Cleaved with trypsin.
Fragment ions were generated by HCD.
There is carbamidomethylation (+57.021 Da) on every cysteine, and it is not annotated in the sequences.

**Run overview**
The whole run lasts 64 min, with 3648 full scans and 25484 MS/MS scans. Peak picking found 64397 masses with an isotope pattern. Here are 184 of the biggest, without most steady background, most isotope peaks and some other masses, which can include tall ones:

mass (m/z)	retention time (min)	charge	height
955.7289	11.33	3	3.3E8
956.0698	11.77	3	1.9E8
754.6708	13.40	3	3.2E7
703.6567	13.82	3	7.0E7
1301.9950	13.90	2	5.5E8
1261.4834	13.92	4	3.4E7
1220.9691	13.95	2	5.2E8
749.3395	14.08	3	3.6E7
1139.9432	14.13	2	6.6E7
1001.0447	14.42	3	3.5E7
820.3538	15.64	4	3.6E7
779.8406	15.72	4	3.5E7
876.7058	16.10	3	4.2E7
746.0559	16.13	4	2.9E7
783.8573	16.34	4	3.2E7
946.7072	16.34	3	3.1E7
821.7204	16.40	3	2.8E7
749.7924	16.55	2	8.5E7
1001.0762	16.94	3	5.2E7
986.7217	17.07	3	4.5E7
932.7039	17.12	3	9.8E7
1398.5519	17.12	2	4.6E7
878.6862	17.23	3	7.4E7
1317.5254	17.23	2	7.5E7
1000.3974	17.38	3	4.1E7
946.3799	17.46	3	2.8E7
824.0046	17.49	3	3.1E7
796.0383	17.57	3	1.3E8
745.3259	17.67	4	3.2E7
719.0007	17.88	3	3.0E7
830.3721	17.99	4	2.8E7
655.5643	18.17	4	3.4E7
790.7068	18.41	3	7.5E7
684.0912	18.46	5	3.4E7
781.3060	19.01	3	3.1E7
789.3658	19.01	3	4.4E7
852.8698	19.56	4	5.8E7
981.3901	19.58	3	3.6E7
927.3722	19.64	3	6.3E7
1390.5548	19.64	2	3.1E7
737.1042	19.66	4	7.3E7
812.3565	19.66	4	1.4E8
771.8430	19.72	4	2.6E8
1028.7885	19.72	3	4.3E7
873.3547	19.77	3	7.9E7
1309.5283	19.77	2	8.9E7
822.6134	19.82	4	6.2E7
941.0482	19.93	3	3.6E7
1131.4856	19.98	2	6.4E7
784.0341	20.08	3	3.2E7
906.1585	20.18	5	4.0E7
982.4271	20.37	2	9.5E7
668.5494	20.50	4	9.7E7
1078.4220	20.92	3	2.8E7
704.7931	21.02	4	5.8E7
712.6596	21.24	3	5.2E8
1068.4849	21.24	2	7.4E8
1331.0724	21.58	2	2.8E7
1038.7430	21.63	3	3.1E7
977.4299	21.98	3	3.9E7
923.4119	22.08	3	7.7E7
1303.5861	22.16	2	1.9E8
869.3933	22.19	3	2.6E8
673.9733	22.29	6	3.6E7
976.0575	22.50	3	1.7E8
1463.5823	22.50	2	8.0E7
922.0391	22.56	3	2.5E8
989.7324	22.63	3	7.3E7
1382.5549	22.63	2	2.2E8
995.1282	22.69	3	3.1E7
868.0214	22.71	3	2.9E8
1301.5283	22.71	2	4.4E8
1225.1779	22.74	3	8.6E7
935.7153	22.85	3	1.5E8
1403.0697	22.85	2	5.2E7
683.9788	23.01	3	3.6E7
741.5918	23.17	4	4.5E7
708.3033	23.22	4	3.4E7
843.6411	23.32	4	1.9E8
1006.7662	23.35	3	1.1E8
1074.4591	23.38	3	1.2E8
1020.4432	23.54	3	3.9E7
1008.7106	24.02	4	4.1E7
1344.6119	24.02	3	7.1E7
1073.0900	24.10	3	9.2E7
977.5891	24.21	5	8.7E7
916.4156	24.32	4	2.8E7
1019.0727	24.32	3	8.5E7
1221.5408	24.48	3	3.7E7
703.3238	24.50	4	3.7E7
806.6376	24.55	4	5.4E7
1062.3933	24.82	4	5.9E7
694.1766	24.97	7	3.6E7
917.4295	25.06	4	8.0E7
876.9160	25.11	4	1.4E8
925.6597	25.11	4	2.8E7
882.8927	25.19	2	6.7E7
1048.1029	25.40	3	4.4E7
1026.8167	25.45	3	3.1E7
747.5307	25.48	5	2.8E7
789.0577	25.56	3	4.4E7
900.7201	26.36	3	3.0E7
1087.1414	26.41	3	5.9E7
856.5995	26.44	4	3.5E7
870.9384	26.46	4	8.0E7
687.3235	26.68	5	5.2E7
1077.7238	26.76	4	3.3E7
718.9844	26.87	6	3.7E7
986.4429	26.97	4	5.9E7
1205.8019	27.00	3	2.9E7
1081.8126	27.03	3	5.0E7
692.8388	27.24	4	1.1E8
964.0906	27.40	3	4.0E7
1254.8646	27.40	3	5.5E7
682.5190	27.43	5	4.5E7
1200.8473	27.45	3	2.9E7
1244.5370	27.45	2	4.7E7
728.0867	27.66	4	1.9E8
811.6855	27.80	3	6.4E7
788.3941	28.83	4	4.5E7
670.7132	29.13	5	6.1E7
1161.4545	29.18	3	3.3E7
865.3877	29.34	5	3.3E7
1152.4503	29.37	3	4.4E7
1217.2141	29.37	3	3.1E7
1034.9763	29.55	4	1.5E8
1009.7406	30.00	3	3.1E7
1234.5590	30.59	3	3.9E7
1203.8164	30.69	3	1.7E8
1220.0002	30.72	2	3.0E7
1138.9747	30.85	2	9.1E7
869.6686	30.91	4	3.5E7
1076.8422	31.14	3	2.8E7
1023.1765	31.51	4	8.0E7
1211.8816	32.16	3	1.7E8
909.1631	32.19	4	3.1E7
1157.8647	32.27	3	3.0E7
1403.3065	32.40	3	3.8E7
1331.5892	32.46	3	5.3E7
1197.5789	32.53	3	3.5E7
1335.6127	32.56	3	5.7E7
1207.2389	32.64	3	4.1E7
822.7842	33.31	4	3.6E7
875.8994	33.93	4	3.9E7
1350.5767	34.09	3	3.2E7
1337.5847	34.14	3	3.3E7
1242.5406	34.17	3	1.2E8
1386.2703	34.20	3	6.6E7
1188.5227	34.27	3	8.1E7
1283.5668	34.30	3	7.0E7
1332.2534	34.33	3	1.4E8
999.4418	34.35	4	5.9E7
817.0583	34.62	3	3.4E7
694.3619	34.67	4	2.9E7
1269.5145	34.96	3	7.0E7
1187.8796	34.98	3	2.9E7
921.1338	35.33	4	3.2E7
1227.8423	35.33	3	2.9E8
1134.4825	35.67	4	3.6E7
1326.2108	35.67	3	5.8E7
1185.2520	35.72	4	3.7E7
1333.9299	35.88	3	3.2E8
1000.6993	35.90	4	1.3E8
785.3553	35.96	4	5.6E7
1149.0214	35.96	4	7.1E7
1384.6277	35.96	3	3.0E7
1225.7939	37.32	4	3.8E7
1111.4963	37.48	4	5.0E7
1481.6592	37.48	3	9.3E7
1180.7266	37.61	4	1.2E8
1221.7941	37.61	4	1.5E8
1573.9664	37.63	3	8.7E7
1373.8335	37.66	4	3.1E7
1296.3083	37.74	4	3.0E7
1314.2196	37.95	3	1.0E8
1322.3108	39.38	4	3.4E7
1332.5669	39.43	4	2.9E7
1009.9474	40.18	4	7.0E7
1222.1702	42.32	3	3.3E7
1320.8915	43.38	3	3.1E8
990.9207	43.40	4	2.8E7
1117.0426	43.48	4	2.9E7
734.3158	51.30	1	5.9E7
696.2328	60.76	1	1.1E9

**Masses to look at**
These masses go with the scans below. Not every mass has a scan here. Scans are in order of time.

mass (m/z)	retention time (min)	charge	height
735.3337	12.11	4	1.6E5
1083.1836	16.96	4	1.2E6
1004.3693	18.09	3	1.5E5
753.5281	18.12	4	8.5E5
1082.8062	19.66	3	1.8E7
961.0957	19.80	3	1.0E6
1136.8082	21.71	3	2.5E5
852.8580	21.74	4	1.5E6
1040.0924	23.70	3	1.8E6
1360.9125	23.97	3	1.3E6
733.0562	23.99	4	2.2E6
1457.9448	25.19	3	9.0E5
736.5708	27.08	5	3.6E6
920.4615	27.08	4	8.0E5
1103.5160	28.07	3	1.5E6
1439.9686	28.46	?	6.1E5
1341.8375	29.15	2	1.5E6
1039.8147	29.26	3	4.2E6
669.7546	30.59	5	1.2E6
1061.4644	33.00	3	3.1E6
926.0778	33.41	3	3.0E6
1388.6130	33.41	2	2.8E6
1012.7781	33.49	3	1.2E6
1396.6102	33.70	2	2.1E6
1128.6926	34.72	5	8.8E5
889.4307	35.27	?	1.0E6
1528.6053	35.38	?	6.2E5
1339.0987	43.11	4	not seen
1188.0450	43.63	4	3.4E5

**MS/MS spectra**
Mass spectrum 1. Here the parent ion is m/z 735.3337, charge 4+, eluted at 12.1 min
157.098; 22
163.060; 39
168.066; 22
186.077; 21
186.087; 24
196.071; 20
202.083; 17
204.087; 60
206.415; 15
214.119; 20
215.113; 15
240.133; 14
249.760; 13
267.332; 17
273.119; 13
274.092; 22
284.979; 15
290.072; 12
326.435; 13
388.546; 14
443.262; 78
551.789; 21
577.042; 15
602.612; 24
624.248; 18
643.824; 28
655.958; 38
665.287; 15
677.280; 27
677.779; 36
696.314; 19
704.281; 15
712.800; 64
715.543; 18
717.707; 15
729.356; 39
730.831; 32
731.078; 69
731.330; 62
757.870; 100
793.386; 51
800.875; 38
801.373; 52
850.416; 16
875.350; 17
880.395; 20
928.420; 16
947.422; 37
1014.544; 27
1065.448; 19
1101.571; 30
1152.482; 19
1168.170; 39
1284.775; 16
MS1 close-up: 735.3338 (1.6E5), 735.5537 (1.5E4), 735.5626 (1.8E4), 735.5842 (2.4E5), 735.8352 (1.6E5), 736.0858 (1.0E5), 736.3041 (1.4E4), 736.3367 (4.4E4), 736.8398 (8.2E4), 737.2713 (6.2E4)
Peak identities:
443.262,y(4)
1014.544,y(11)
1101.571,y(12) +S
643.824,y(15)++ +GGA
729.356,y(18)++ +GGG
757.870,y(19)++ +G
793.386,y(20)++ +A
850.416,y(21)++ +N
696.314,y(37)++++
157.098,b(2) +VG
214.119,b(3) +G
1065.448,b(16)
1152.482,b(17) +S
677.280,b(19)++ +SN
712.800,b(20)++ +A
704.281,b(20)-NH3++
875.350,b(26)-NH3++
730.831,precursor-H2O++++
731.078,precursor-NH3++++
186.087,int NA
202.083,int SN
273.119,int SNA
677.779,b(19)++ isotope
731.330,precursor-NH3++++ isotope
Likeliest peptide: VGGSGGGGHGGGGGGGSSNAGGGGGGASGGGANSKPAQK
How sure: probable, 90%

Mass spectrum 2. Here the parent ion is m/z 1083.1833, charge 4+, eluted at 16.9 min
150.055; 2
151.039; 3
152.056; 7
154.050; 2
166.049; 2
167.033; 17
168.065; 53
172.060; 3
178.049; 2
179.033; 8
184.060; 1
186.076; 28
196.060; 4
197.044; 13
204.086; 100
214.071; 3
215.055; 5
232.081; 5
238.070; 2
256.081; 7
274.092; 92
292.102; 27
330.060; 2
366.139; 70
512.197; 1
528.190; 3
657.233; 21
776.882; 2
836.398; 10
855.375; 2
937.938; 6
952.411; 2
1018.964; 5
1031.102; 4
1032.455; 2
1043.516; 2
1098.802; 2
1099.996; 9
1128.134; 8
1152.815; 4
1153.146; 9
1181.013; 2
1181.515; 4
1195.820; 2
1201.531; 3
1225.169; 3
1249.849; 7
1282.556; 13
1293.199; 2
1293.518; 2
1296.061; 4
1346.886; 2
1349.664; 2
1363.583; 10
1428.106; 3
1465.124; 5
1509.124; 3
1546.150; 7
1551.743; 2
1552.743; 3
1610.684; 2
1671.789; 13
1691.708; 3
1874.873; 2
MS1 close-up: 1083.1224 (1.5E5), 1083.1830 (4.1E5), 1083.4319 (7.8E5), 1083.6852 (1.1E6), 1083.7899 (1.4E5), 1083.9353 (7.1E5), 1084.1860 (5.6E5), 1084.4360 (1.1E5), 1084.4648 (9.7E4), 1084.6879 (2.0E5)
Peak identities: no ion series assigned
Likeliest peptide: unknown

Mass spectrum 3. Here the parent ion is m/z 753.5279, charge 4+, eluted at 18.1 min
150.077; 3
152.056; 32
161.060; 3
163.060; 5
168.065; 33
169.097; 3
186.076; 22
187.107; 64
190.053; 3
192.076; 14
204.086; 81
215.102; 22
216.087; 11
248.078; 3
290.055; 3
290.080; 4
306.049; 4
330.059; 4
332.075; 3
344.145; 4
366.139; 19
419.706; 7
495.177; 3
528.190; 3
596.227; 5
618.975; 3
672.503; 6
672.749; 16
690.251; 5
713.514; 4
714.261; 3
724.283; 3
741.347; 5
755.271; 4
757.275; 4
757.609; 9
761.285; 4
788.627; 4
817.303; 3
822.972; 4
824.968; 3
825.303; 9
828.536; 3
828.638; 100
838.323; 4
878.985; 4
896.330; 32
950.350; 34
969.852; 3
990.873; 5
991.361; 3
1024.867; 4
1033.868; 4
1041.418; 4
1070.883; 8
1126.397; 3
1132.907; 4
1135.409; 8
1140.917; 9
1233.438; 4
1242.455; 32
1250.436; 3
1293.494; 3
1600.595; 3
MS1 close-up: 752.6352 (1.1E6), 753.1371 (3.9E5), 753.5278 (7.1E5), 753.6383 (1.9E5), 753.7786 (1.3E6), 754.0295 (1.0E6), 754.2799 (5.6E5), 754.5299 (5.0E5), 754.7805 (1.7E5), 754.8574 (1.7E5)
Peak identities:
495.177,y(3) +CCR
596.227,y(4) +T
724.283,y(5) +Q
838.323,y(6) +N
1250.436,y(9) +CHD
1033.868,y(16)++
215.102,b(2) +DV
344.145,b(3) +E
690.251,b(6) +CGE
1233.438,y(9)-NH3
1024.867,y(16)-H2O++
187.107,a(2)
168.065,HexNAc-2H2O oxonium
186.076,HexNAc-H2O oxonium
204.086,HexNAc oxonium
366.139,HexHexNAc oxonium
528.190,Hex2HexNAc oxonium
672.503,Y2++++
828.638,Y1+++
896.330,Y2+++
950.350,Y3+++
1140.917,Y0++
1242.455,Y1++
290.080,int EC
672.749,Y2++++ isotope
Likeliest peptide: DVECGEGHFCHDN[+730.2644]QTCCR
How sure: probable, 90%

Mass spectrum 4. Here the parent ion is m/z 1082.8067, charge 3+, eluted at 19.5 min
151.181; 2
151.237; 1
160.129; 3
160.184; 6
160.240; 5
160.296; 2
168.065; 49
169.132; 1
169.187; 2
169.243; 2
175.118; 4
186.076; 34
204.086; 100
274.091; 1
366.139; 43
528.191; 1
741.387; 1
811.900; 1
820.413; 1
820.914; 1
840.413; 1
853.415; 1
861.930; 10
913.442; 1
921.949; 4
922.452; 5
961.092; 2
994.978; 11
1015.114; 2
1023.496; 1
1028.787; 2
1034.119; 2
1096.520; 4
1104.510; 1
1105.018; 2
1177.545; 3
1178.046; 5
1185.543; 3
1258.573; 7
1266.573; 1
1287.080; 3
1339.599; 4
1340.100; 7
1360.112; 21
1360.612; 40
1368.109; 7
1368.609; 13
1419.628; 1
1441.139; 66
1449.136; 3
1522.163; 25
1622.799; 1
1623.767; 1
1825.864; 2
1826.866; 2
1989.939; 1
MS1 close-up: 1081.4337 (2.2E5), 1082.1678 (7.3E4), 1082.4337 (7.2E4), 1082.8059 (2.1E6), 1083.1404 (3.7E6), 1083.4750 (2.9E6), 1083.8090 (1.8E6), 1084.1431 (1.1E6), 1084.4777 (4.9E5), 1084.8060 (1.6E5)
Peak identities: no ion series assigned
Likeliest peptide: no peptide assigned

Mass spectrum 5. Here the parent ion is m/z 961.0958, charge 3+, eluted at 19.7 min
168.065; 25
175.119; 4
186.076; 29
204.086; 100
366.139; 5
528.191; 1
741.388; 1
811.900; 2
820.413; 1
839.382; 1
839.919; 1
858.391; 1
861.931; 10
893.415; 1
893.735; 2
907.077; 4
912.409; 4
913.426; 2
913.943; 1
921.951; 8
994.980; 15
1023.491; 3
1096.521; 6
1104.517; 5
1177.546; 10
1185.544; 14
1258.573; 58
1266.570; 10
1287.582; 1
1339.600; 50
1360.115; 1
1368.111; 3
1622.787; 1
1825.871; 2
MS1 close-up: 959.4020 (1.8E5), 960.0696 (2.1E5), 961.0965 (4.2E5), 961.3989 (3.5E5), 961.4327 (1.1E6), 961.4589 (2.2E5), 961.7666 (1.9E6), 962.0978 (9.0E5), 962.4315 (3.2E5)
Peak identities: no ion series assigned
Likeliest peptide: no confident match

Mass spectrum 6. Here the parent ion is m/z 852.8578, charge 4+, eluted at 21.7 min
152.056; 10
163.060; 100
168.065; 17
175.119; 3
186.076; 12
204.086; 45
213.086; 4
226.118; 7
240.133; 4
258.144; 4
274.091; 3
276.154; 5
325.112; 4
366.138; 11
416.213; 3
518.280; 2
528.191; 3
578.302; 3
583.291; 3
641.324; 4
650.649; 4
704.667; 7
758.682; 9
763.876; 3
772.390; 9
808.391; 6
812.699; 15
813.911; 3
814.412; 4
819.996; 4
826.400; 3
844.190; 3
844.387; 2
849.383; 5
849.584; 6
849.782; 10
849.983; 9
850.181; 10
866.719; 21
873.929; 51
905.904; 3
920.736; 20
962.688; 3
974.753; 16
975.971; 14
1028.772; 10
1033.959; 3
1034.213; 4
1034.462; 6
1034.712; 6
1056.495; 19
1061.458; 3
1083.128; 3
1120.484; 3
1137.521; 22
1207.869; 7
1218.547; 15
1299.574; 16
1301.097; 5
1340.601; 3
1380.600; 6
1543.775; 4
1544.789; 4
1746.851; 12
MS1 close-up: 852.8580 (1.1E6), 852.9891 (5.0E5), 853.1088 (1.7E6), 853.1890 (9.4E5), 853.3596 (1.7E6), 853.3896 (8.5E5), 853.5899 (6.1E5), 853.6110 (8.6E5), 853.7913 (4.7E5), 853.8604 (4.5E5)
Peak identities:
175.119,y(1) +R
578.302,y(4) +FQQ
808.391,y(6) +TE
168.065,HexNAc-2H2O oxonium
186.076,HexNAc-H2O oxonium
204.086,HexNAc oxonium
366.138,HexHexNAc oxonium
528.191,Hex2HexNAc oxonium
650.649,Y2+++
704.667,Y3+++
758.682,Y4+++
772.390,Y0++
812.699,Y5+++
873.929,Y1++
1056.495,Y3++
1137.521,Y4++
1218.547,Y5++
1543.775,Y0
1746.851,Y1
1544.789,Y0 isotope
Likeliest peptide: KWGHN[+1864.6342]ITEFQQR
How sure: probable, 90%

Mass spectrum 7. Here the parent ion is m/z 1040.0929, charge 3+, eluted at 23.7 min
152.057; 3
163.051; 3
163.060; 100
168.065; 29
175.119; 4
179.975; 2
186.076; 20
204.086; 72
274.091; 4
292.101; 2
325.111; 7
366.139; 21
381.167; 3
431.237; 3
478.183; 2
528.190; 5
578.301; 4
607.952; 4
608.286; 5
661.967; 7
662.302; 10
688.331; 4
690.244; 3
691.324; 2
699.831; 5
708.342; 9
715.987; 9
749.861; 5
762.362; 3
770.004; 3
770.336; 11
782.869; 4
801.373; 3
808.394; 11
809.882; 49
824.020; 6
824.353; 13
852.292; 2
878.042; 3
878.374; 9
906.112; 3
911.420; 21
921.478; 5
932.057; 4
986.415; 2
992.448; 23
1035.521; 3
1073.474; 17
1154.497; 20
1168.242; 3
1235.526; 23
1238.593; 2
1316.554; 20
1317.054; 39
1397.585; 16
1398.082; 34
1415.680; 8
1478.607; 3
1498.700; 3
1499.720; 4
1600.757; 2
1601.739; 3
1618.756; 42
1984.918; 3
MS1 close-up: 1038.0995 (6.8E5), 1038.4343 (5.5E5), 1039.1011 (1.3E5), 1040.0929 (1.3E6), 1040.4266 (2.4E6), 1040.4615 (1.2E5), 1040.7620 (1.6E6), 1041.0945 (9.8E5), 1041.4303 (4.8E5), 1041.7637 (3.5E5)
Peak identities:
175.119,y(1) +R
431.237,y(3) +QQ
578.301,y(4) +F
808.394,y(6) +TE
921.478,y(7) +I
1035.521,y(8) +N
381.167,b(3) +WGH
478.183,b(4)-NH3
168.065,HexNAc-2H2O oxonium
186.076,HexNAc-H2O oxonium
204.086,HexNAc oxonium
366.139,HexHexNAc oxonium
528.190,Hex2HexNAc oxonium
607.952,Y2+++
661.967,Y3+++
708.342,Y0++
715.987,Y4+++
770.004,Y5+++
809.882,Y1++
911.420,Y2++
992.448,Y3++
1073.474,Y4++
1154.497,Y5++
1415.680,Y0
1618.756,Y1
608.286,Y2+++ isotope
662.302,Y3+++ isotope
Likeliest peptide: WGHNITEFQQR plus an N-glycan near 1703 Da; its composition is open
How sure: probable, 90%

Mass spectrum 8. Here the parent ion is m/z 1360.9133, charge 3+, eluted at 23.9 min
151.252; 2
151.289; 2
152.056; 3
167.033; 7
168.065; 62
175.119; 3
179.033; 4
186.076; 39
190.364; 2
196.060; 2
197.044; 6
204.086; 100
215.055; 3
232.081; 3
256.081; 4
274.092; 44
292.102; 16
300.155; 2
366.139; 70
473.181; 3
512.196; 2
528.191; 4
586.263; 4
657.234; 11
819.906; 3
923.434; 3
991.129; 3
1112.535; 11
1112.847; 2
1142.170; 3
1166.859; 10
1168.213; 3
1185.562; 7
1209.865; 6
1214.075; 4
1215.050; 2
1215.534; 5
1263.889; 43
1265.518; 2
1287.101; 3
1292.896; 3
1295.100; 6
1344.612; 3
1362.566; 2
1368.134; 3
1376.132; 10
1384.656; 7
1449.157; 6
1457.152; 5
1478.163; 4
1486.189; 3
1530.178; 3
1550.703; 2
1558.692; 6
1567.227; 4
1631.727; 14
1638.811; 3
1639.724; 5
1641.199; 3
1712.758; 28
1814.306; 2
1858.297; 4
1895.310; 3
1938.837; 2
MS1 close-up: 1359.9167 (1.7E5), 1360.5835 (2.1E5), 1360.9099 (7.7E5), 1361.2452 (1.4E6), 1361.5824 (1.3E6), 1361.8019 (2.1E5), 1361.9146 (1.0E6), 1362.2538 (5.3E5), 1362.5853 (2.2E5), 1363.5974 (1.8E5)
Peak identities: no ion series assigned
Likeliest peptide: no peptide assigned

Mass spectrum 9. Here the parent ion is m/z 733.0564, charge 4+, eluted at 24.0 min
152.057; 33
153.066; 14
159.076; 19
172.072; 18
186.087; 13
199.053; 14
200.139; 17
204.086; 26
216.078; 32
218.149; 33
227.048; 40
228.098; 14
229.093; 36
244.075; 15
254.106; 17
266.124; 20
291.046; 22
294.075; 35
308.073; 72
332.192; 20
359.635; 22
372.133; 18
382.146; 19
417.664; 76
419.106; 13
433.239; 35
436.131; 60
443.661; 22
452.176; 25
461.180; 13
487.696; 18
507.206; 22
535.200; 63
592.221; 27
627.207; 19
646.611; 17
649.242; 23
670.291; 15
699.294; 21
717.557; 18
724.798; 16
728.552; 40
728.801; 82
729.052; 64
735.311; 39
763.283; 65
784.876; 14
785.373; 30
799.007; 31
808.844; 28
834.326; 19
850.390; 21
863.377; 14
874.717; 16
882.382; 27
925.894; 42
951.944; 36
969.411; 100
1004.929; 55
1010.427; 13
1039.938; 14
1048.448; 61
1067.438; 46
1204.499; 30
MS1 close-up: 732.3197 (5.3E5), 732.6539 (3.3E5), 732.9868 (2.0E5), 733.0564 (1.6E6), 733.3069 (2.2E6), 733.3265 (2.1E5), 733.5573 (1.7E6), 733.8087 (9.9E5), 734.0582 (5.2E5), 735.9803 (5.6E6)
Peak identities:
218.149,y(2) +AK
332.192,y(3) +N
433.239,y(4) +T
850.390,y(8)
1010.427,y(9) +C
1067.438,y(10) +G
1204.499,y(11) +H
735.311,y(13)++ +HQ
808.844,y(14)++ +F
882.382,y(15)++ +F
925.894,y(16)++ +S
969.411,y(17)++ +S
646.611,y(17)+++
1004.929,y(18)++ +A
670.291,y(18)+++
1048.448,y(19)++ +S
699.294,y(19)+++
799.007,y(23)+++
874.717,y(25)+++ +QV
308.073,b(2) +CM[+15.9949]
436.131,b(3) +Q
535.200,b(4) +V
592.221,b(5) +G
649.242,b(6) +G
763.283,b(7) +N
834.326,b(8) +A
200.139,y(2)-H2O
266.124,y(5)-NH3++
1039.938,y(19)-NH3++
244.075,b(2)-CH4SO
372.133,b(3)-CH4SO
419.106,b(3)-NH3
507.206,a(4)
728.552,precursor-H2O++++
728.801,precursor-NH3++++
159.076,int AS
172.072,int GN
186.087,int NA
229.093,int GGN
729.052,precursor-NH3++++ isotope
Likeliest peptide: CM[+15.9949]QVGGNASASSFFHQHGCSTNDTNAK
How sure: confident, 99%

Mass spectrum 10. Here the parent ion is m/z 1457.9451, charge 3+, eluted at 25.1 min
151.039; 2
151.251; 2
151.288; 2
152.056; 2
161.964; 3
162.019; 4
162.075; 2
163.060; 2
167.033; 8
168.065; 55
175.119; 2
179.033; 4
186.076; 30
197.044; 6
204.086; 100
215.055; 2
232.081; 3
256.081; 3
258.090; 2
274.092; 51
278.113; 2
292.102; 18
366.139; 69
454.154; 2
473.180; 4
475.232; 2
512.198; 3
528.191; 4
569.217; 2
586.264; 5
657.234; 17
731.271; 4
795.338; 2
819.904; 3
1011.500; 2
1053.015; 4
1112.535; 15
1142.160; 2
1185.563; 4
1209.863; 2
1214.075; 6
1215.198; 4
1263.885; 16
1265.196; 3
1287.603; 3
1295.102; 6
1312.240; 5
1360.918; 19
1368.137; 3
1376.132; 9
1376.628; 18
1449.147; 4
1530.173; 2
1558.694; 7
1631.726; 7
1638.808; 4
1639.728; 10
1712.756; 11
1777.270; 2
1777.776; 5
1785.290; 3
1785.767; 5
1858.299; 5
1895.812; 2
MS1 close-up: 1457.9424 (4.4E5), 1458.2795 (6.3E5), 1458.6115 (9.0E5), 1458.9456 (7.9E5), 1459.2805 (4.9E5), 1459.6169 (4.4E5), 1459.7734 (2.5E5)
Peak identities: no ion series assigned
Likeliest peptide: no reliable match

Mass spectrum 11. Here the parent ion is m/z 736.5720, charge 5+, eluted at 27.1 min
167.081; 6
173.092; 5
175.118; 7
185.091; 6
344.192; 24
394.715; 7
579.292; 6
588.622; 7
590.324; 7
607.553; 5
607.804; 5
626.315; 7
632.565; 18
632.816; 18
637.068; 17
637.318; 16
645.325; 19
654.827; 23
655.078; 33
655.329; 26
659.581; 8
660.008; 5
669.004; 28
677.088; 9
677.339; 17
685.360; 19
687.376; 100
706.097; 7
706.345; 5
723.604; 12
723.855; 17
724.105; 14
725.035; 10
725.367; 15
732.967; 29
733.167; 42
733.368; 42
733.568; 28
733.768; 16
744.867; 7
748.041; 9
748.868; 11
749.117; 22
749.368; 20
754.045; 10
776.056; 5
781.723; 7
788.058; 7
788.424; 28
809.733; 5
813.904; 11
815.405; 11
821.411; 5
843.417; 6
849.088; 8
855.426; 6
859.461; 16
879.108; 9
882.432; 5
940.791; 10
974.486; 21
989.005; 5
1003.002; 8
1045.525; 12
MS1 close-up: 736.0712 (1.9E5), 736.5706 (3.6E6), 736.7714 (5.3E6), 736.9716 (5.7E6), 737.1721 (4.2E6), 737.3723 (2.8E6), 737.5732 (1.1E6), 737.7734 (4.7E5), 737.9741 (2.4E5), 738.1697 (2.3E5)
Peak identities:
175.118,y(1) +R
590.324,y(6)
687.376,y(7) +P
344.192,y(7)++
788.424,y(8) +T
394.715,y(8)++
859.461,y(9) +A
974.486,y(10) +D
1045.525,y(11) +A
685.360,b(6)
813.904,b(16)++
882.432,b(17)++ +H
588.622,b(17)+++
626.315,b(18)+++ +L
645.325,b(19)+++ +G
1003.002,b(20)++ +A
669.004,b(20)+++
725.035,b(22)+++ +PA
754.045,b(23)+++ +S
821.411,b(25)+++ +TT
940.791,b(29)+++
744.867,y(16)-H2O++
732.967,precursor-H2O^5
733.167,precursor-NH3^5
167.081,int PS-H2O
173.092,int TA
185.091,int PS
725.367,b(22)+++ isotope
733.368,precursor-NH3^5 isotope
733.568,precursor-NH3^5 2nd isotope
733.768,precursor-NH3^5 3rd isotope
Likeliest peptide: RNVLSDSRPAMAPGSSHLGAPASTTTAADATPSGSLAR
How sure: probable, 90%

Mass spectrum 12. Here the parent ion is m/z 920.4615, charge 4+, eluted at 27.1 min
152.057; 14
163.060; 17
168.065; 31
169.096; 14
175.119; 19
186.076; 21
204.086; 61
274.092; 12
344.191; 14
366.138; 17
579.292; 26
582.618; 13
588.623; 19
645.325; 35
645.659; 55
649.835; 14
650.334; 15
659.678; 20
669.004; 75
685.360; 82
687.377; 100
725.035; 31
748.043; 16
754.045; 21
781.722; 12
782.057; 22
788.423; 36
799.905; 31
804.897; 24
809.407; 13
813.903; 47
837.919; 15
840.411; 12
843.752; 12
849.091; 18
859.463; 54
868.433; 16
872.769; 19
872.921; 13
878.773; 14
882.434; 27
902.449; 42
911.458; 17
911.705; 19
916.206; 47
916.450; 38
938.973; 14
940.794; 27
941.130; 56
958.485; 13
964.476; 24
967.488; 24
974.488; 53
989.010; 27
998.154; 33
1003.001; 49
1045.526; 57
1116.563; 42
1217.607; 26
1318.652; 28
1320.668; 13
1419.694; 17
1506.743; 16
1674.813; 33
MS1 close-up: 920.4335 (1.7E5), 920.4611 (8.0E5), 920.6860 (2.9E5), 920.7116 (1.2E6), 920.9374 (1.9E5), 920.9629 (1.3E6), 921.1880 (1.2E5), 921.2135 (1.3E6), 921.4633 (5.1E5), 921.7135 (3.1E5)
The same neutral mass as scan 11, in a different charge state and at about the same time. The peaks in common include that scan's b(29)+++, y(1), y(7), y(7)++, y(8), y(9), y(10) and y(11).
Peak identities:
175.119,y(1) +R
687.377,y(7)
344.191,y(7)++
788.423,y(8) +T
859.463,y(9) +A
974.488,y(10) +D
1045.526,y(11) +A
1116.563,y(12) +A
1217.607,y(13) +T
1318.652,y(14) +T
1419.694,y(15) +T
1506.743,y(16) +S
1674.813,y(18) +PA
837.919,y(18)++
958.485,y(21)++ +LGA
685.360,b(6)
649.835,b(12)++
813.903,b(16)++
882.434,b(17)++ +H
588.623,b(17)+++
938.973,b(18)++ +L
967.488,b(19)++ +G
645.325,b(19)+++
1003.001,b(20)++ +A
669.004,b(20)+++
725.035,b(22)+++ +PA
754.045,b(23)+++ +S
878.773,b(27)+++
902.449,b(28)+++ +A
940.794,b(29)+++ +D
964.476,b(30)+++ +A
998.154,b(31)+++ +T
911.458,b(8)-NH3
804.897,b(16)-H2O++
916.206,precursor-NH3++++
169.096,int PA
645.659,b(19)+++ isotope
650.334,b(12)++ isotope
916.450,precursor-NH3++++ isotope
941.130,b(29)+++ isotope
Likeliest peptide: RNVLSDSRPAMAPGSSHLGAPASTTTAADATPSGSLAR
How sure: probable, 90%

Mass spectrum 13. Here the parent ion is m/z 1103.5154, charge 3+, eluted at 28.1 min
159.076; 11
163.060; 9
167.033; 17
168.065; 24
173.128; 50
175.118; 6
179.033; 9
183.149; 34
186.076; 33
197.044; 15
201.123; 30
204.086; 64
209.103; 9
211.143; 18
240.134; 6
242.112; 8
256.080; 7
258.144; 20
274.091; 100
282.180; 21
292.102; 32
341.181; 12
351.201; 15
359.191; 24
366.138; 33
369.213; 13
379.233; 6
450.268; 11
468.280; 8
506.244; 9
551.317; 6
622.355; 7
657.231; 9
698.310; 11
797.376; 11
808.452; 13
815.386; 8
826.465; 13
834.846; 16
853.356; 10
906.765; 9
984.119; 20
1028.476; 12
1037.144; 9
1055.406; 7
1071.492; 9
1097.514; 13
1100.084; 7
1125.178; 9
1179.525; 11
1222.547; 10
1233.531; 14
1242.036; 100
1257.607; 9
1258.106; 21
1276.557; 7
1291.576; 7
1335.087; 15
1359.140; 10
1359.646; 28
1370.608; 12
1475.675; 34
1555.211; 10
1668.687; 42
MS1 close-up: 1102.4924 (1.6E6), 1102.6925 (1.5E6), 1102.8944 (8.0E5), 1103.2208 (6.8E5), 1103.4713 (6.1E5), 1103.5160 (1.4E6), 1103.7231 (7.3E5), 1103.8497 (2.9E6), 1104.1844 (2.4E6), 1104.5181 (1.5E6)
Peak identities:
506.244,y(4)
853.356,y(7) +SME
1668.687,y(15)
834.846,y(15)++
1242.036,y(24)++
1291.576,y(25)++ +V
1335.087,y(26)++ +S
1370.608,y(27)++ +A
1475.675,y(29)++ +PI
201.123,b(2) +TV
258.144,b(3) +G
359.191,b(4) +T
826.465,b(9)
1233.531,y(24)-NH3++
240.134,b(3)-H2O
341.181,b(4)-H2O
551.317,b(6)-H2O
622.355,b(7)-H2O
808.452,b(9)-H2O
173.128,a(2)
1097.514,precursor-H2O+++
242.112,int PGS
282.180,int PIA
369.213,int GTPI
468.280,int PIASV
Likeliest peptide: TVGTPIASVPGSTNTGTVPGSEKDSDSMETEEK
How sure: probable, 90%

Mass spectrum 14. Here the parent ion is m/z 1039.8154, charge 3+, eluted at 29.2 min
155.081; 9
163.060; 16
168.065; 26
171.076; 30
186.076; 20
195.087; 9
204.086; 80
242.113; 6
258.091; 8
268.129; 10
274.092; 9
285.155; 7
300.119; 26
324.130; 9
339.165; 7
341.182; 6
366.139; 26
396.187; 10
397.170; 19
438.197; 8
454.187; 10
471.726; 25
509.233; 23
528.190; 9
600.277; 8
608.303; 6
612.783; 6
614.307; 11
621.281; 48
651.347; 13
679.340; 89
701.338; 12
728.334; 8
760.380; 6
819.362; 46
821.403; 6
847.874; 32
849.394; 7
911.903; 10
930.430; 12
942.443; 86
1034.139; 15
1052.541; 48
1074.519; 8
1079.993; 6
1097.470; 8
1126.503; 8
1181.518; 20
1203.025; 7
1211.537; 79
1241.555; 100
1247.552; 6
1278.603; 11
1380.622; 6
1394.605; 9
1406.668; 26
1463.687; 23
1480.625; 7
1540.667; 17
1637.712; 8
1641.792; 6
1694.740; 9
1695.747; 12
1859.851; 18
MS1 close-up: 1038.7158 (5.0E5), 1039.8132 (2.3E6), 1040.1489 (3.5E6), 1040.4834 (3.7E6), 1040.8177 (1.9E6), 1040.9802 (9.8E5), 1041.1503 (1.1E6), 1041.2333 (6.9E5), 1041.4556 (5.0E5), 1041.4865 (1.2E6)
Peak identities: no ion series assigned
Likeliest peptide: none found

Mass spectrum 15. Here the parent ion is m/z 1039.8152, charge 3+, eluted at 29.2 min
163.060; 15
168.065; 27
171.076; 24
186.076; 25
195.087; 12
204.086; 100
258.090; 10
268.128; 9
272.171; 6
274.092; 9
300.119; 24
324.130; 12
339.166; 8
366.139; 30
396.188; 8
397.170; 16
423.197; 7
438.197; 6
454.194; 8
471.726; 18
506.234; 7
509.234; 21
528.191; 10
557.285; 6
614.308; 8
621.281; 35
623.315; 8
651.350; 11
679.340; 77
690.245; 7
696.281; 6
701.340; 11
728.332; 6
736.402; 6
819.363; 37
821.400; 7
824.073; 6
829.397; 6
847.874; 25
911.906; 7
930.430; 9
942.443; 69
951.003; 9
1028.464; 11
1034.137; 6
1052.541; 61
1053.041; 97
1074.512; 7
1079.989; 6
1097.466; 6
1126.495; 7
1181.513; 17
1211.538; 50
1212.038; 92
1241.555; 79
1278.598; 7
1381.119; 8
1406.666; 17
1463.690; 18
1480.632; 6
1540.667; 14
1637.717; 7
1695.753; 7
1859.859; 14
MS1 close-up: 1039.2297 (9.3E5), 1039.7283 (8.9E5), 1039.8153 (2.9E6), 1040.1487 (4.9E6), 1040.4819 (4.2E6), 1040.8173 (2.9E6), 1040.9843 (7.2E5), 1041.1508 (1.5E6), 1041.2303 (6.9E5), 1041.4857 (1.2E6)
Peak identities:
195.087,b(2) +GH
324.130,b(3) +E
423.197,b(4) +V
623.315,b(6) +TV
736.402,b(7) +L
506.234,b(5)-H2O
168.065,HexNAc-2H2O oxonium
186.076,HexNAc-H2O oxonium
204.086,HexNAc oxonium
366.139,HexHexNAc oxonium
528.191,Hex2HexNAc oxonium
951.003,Y0++
1052.541,Y1++
1053.041,Y1++ isotope
Likeliest peptide: GHEVTVLTSSASTLVN[+1216.4229]ASK
How sure: probable, 90%

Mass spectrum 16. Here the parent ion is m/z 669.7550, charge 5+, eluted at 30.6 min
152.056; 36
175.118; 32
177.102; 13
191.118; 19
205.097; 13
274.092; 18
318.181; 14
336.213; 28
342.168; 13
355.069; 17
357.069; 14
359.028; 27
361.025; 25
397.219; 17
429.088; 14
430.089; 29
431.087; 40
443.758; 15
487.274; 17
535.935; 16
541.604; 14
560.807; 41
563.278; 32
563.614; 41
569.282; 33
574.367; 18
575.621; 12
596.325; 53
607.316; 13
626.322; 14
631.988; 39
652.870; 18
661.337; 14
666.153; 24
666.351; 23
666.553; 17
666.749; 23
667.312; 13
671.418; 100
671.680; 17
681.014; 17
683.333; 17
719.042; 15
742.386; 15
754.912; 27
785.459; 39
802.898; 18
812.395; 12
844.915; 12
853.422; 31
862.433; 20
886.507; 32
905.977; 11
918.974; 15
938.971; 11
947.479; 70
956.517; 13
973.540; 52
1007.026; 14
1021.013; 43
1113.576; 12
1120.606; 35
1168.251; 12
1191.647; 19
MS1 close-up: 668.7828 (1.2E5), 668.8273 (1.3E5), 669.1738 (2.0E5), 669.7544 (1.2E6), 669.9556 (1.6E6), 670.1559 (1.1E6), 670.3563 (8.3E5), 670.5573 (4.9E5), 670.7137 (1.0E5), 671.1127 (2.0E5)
Peak identities:
175.118,y(1) +R
574.367,y(5)
671.418,y(6) +P
336.213,y(6)++
785.459,y(7) +N
886.507,y(8) +T
443.758,y(8)++
973.540,y(9) +S
487.274,y(9)++
1120.606,y(10) +F
560.807,y(10)++
1191.647,y(11) +A
596.325,y(11)++
652.870,y(12)++ +I
754.912,y(14)++ +GF
397.219,b(7)++
541.604,b(15)+++
862.433,b(16)++ +T
918.974,b(17)++ +I
947.479,b(18)++ +G
631.988,b(18)+++
1021.013,b(19)++ +F
681.014,b(19)+++
742.386,b(21)+++ +IA
956.517,y(9)-NH3
802.898,b(15)-H2O++
853.422,b(16)-H2O++
938.971,b(18)-NH3++
666.153,precursor-H2O^5
666.351,precursor-NH3^5
177.102,int GF-CO
205.097,int GF
318.181,int IGF
666.553,precursor-NH3^5 isotope
666.749,precursor-NH3^5 2nd isotope
Likeliest peptide: TGQKQLHYVGHSQGTTIGFIAFSTNPSLAKR
How sure: probable, 90%

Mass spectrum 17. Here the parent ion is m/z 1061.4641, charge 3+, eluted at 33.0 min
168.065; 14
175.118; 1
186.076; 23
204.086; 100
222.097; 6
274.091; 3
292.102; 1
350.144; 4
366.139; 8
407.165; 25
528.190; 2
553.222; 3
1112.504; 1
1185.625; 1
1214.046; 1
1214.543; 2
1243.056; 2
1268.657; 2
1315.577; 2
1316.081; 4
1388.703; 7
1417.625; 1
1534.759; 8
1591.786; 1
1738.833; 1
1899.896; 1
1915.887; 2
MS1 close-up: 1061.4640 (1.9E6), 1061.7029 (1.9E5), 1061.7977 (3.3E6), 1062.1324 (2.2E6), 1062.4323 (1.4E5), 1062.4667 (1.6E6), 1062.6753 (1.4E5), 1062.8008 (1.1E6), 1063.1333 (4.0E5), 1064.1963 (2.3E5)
Peak identities: no ion series assigned
Likeliest peptide: no reliable match

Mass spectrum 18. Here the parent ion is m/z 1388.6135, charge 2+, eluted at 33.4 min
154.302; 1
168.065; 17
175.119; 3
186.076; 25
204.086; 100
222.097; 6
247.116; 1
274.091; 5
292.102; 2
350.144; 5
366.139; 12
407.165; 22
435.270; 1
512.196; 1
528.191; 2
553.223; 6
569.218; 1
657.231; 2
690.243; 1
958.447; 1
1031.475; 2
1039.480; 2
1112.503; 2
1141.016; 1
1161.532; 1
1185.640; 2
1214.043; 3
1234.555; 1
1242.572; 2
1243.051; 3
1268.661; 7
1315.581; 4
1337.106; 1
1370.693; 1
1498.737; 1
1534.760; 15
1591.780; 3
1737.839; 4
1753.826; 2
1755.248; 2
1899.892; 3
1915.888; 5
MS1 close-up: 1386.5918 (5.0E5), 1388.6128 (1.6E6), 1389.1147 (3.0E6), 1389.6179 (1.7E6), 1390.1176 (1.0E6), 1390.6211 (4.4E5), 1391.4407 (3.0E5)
Peak identities:
175.119,y(1) +R
435.270,y(3) +LF
168.065,HexNAc-2H2O oxonium
186.076,HexNAc-H2O oxonium
204.086,HexNAc oxonium
366.139,HexHexNAc oxonium
512.196,HexHexNAcFuc oxonium
528.191,Hex2HexNAc oxonium
958.447,Y4++
1039.480,Y5++
1185.640,Y0
1534.760,Y1+Fuc
1591.780,Y2
1737.839,Y2+Fuc
1753.826,Y3
1915.888,Y4
Likeliest peptide: SYNVTSVLFR carrying about 1591 Da of N-glycan of unsettled composition
How sure: probable, 90%

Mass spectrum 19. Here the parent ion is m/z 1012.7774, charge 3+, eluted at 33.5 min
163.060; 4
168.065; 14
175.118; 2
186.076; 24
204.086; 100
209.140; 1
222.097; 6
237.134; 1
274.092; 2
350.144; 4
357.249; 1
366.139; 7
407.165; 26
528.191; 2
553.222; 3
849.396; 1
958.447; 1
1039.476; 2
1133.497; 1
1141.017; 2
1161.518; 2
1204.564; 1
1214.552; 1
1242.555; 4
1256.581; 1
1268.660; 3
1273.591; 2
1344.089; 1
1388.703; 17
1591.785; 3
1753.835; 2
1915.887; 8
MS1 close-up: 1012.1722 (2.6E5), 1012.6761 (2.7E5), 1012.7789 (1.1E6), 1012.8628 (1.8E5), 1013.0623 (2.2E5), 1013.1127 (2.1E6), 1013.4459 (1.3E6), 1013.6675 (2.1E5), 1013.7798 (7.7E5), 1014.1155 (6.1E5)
Peak identities: no ion series assigned
Likeliest peptide: no confident match

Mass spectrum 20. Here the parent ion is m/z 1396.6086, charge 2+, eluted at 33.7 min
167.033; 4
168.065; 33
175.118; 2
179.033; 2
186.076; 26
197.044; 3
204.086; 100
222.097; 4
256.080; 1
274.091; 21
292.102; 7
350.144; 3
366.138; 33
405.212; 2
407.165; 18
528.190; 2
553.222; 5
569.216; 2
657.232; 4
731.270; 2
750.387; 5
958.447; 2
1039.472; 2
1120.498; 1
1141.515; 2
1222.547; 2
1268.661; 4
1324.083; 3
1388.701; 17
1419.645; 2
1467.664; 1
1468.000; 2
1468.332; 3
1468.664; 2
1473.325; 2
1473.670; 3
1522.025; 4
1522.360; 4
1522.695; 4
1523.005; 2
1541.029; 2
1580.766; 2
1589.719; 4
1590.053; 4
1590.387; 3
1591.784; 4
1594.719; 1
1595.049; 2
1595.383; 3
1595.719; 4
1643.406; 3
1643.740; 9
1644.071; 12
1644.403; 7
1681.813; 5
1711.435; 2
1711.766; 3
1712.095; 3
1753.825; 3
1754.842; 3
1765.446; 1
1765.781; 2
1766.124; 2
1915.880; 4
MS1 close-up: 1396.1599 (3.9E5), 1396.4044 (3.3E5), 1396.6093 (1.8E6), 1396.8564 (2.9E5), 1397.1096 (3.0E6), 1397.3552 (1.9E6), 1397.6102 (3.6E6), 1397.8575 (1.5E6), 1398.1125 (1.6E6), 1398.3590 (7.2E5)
Peak identities: no ion series assigned
Likeliest peptide: not identified

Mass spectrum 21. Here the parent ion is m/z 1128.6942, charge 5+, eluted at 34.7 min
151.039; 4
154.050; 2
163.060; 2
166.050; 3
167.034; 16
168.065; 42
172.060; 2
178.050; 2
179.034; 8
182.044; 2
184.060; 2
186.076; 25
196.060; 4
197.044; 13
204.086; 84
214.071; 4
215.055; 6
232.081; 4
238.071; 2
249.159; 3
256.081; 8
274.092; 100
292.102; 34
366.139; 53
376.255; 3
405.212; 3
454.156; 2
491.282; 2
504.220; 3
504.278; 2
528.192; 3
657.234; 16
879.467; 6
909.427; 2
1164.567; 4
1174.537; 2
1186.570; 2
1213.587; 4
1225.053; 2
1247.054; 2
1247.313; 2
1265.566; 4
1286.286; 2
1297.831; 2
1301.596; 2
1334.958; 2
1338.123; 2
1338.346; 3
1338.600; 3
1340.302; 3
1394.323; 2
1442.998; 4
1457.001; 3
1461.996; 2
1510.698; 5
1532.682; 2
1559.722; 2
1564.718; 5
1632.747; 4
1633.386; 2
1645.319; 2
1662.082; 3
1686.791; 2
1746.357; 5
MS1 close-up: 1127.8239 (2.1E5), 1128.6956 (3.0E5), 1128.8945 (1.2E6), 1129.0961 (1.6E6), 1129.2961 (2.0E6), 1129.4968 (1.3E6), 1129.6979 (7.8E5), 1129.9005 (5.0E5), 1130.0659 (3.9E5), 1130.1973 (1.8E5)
Peak identities: no ion series assigned
Likeliest peptide: none found

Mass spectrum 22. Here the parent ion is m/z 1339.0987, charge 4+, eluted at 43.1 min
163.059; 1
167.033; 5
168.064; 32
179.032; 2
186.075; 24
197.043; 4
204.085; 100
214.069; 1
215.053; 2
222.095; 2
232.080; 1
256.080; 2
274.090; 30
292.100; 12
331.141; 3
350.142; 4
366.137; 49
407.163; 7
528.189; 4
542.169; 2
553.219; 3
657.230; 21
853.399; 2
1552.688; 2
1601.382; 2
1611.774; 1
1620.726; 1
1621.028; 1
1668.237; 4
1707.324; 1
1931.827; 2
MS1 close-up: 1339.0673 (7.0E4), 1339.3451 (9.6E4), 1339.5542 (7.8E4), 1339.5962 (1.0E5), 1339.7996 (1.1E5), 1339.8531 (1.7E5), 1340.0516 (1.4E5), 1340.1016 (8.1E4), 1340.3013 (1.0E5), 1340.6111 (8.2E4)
Peak identities: no ion series assigned
Likeliest peptide: no reliable match

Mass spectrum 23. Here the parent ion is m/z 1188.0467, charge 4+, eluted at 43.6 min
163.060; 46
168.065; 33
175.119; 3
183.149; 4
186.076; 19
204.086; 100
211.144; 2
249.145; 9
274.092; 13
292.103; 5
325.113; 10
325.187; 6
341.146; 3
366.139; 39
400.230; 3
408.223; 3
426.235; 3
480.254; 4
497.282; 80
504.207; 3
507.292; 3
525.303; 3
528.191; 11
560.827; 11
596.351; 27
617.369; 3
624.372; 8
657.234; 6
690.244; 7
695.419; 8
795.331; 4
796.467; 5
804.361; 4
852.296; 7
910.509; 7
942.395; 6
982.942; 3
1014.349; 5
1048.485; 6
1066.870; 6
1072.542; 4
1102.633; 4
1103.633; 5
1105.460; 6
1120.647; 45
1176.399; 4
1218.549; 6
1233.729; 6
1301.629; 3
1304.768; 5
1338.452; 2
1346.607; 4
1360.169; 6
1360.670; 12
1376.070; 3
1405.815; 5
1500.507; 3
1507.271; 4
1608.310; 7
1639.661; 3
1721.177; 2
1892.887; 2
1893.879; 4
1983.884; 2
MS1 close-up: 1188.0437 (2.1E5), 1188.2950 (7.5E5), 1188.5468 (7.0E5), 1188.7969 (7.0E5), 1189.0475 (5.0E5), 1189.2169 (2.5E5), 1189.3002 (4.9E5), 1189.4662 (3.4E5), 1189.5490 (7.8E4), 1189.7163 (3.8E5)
Peak identities: no ion series assigned
Likeliest peptide: unassigned

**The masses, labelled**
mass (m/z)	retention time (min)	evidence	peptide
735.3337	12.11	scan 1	VGGSGGGGHGGGGGGGSSNAGGGGGGASGGGANSKPAQK
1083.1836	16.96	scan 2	unknown
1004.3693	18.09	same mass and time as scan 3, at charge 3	DVECGEGHFCHDN[+730.2644]QTCCR
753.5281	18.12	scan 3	DVECGEGHFCHDN[+730.2644]QTCCR
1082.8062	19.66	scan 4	unknown
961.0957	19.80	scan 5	unknown
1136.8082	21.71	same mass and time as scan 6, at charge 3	KWGHN[+1864.6342]ITEFQQR
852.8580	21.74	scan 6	KWGHN[+1864.6342]ITEFQQR
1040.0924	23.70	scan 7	WGHNITEFQQR plus an N-glycan near 1703 Da; its composition is open
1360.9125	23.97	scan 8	unknown
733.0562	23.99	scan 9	CM[+15.9949]QVGGNASASSFFHQHGCSTNDTNAK
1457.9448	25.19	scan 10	unknown
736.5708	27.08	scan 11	RNVLSDSRPAMAPGSSHLGAPASTTTAADATPSGSLAR
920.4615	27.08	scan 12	RNVLSDSRPAMAPGSSHLGAPASTTTAADATPSGSLAR
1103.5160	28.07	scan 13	TVGTPIASVPGSTNTGTVPGSEKDSDSMETEEK
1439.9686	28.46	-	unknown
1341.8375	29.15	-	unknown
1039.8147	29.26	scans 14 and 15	GHEVTVLTSSASTLVN[+1216.4229]ASK
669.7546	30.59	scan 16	TGQKQLHYVGHSQGTTIGFIAFSTNPSLAKR
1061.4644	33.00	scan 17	unknown
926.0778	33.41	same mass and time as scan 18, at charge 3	SYNVTSVLFR carrying about 1591 Da of N-glycan of unsettled composition
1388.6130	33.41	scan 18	SYNVTSVLFR, glycosylated (about 1591 Da of glycan, composition uncertain)
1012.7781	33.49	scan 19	unknown
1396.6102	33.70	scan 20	unknown
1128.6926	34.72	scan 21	unknown
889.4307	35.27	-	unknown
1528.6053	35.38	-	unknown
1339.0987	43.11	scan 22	unknown
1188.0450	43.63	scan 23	unknown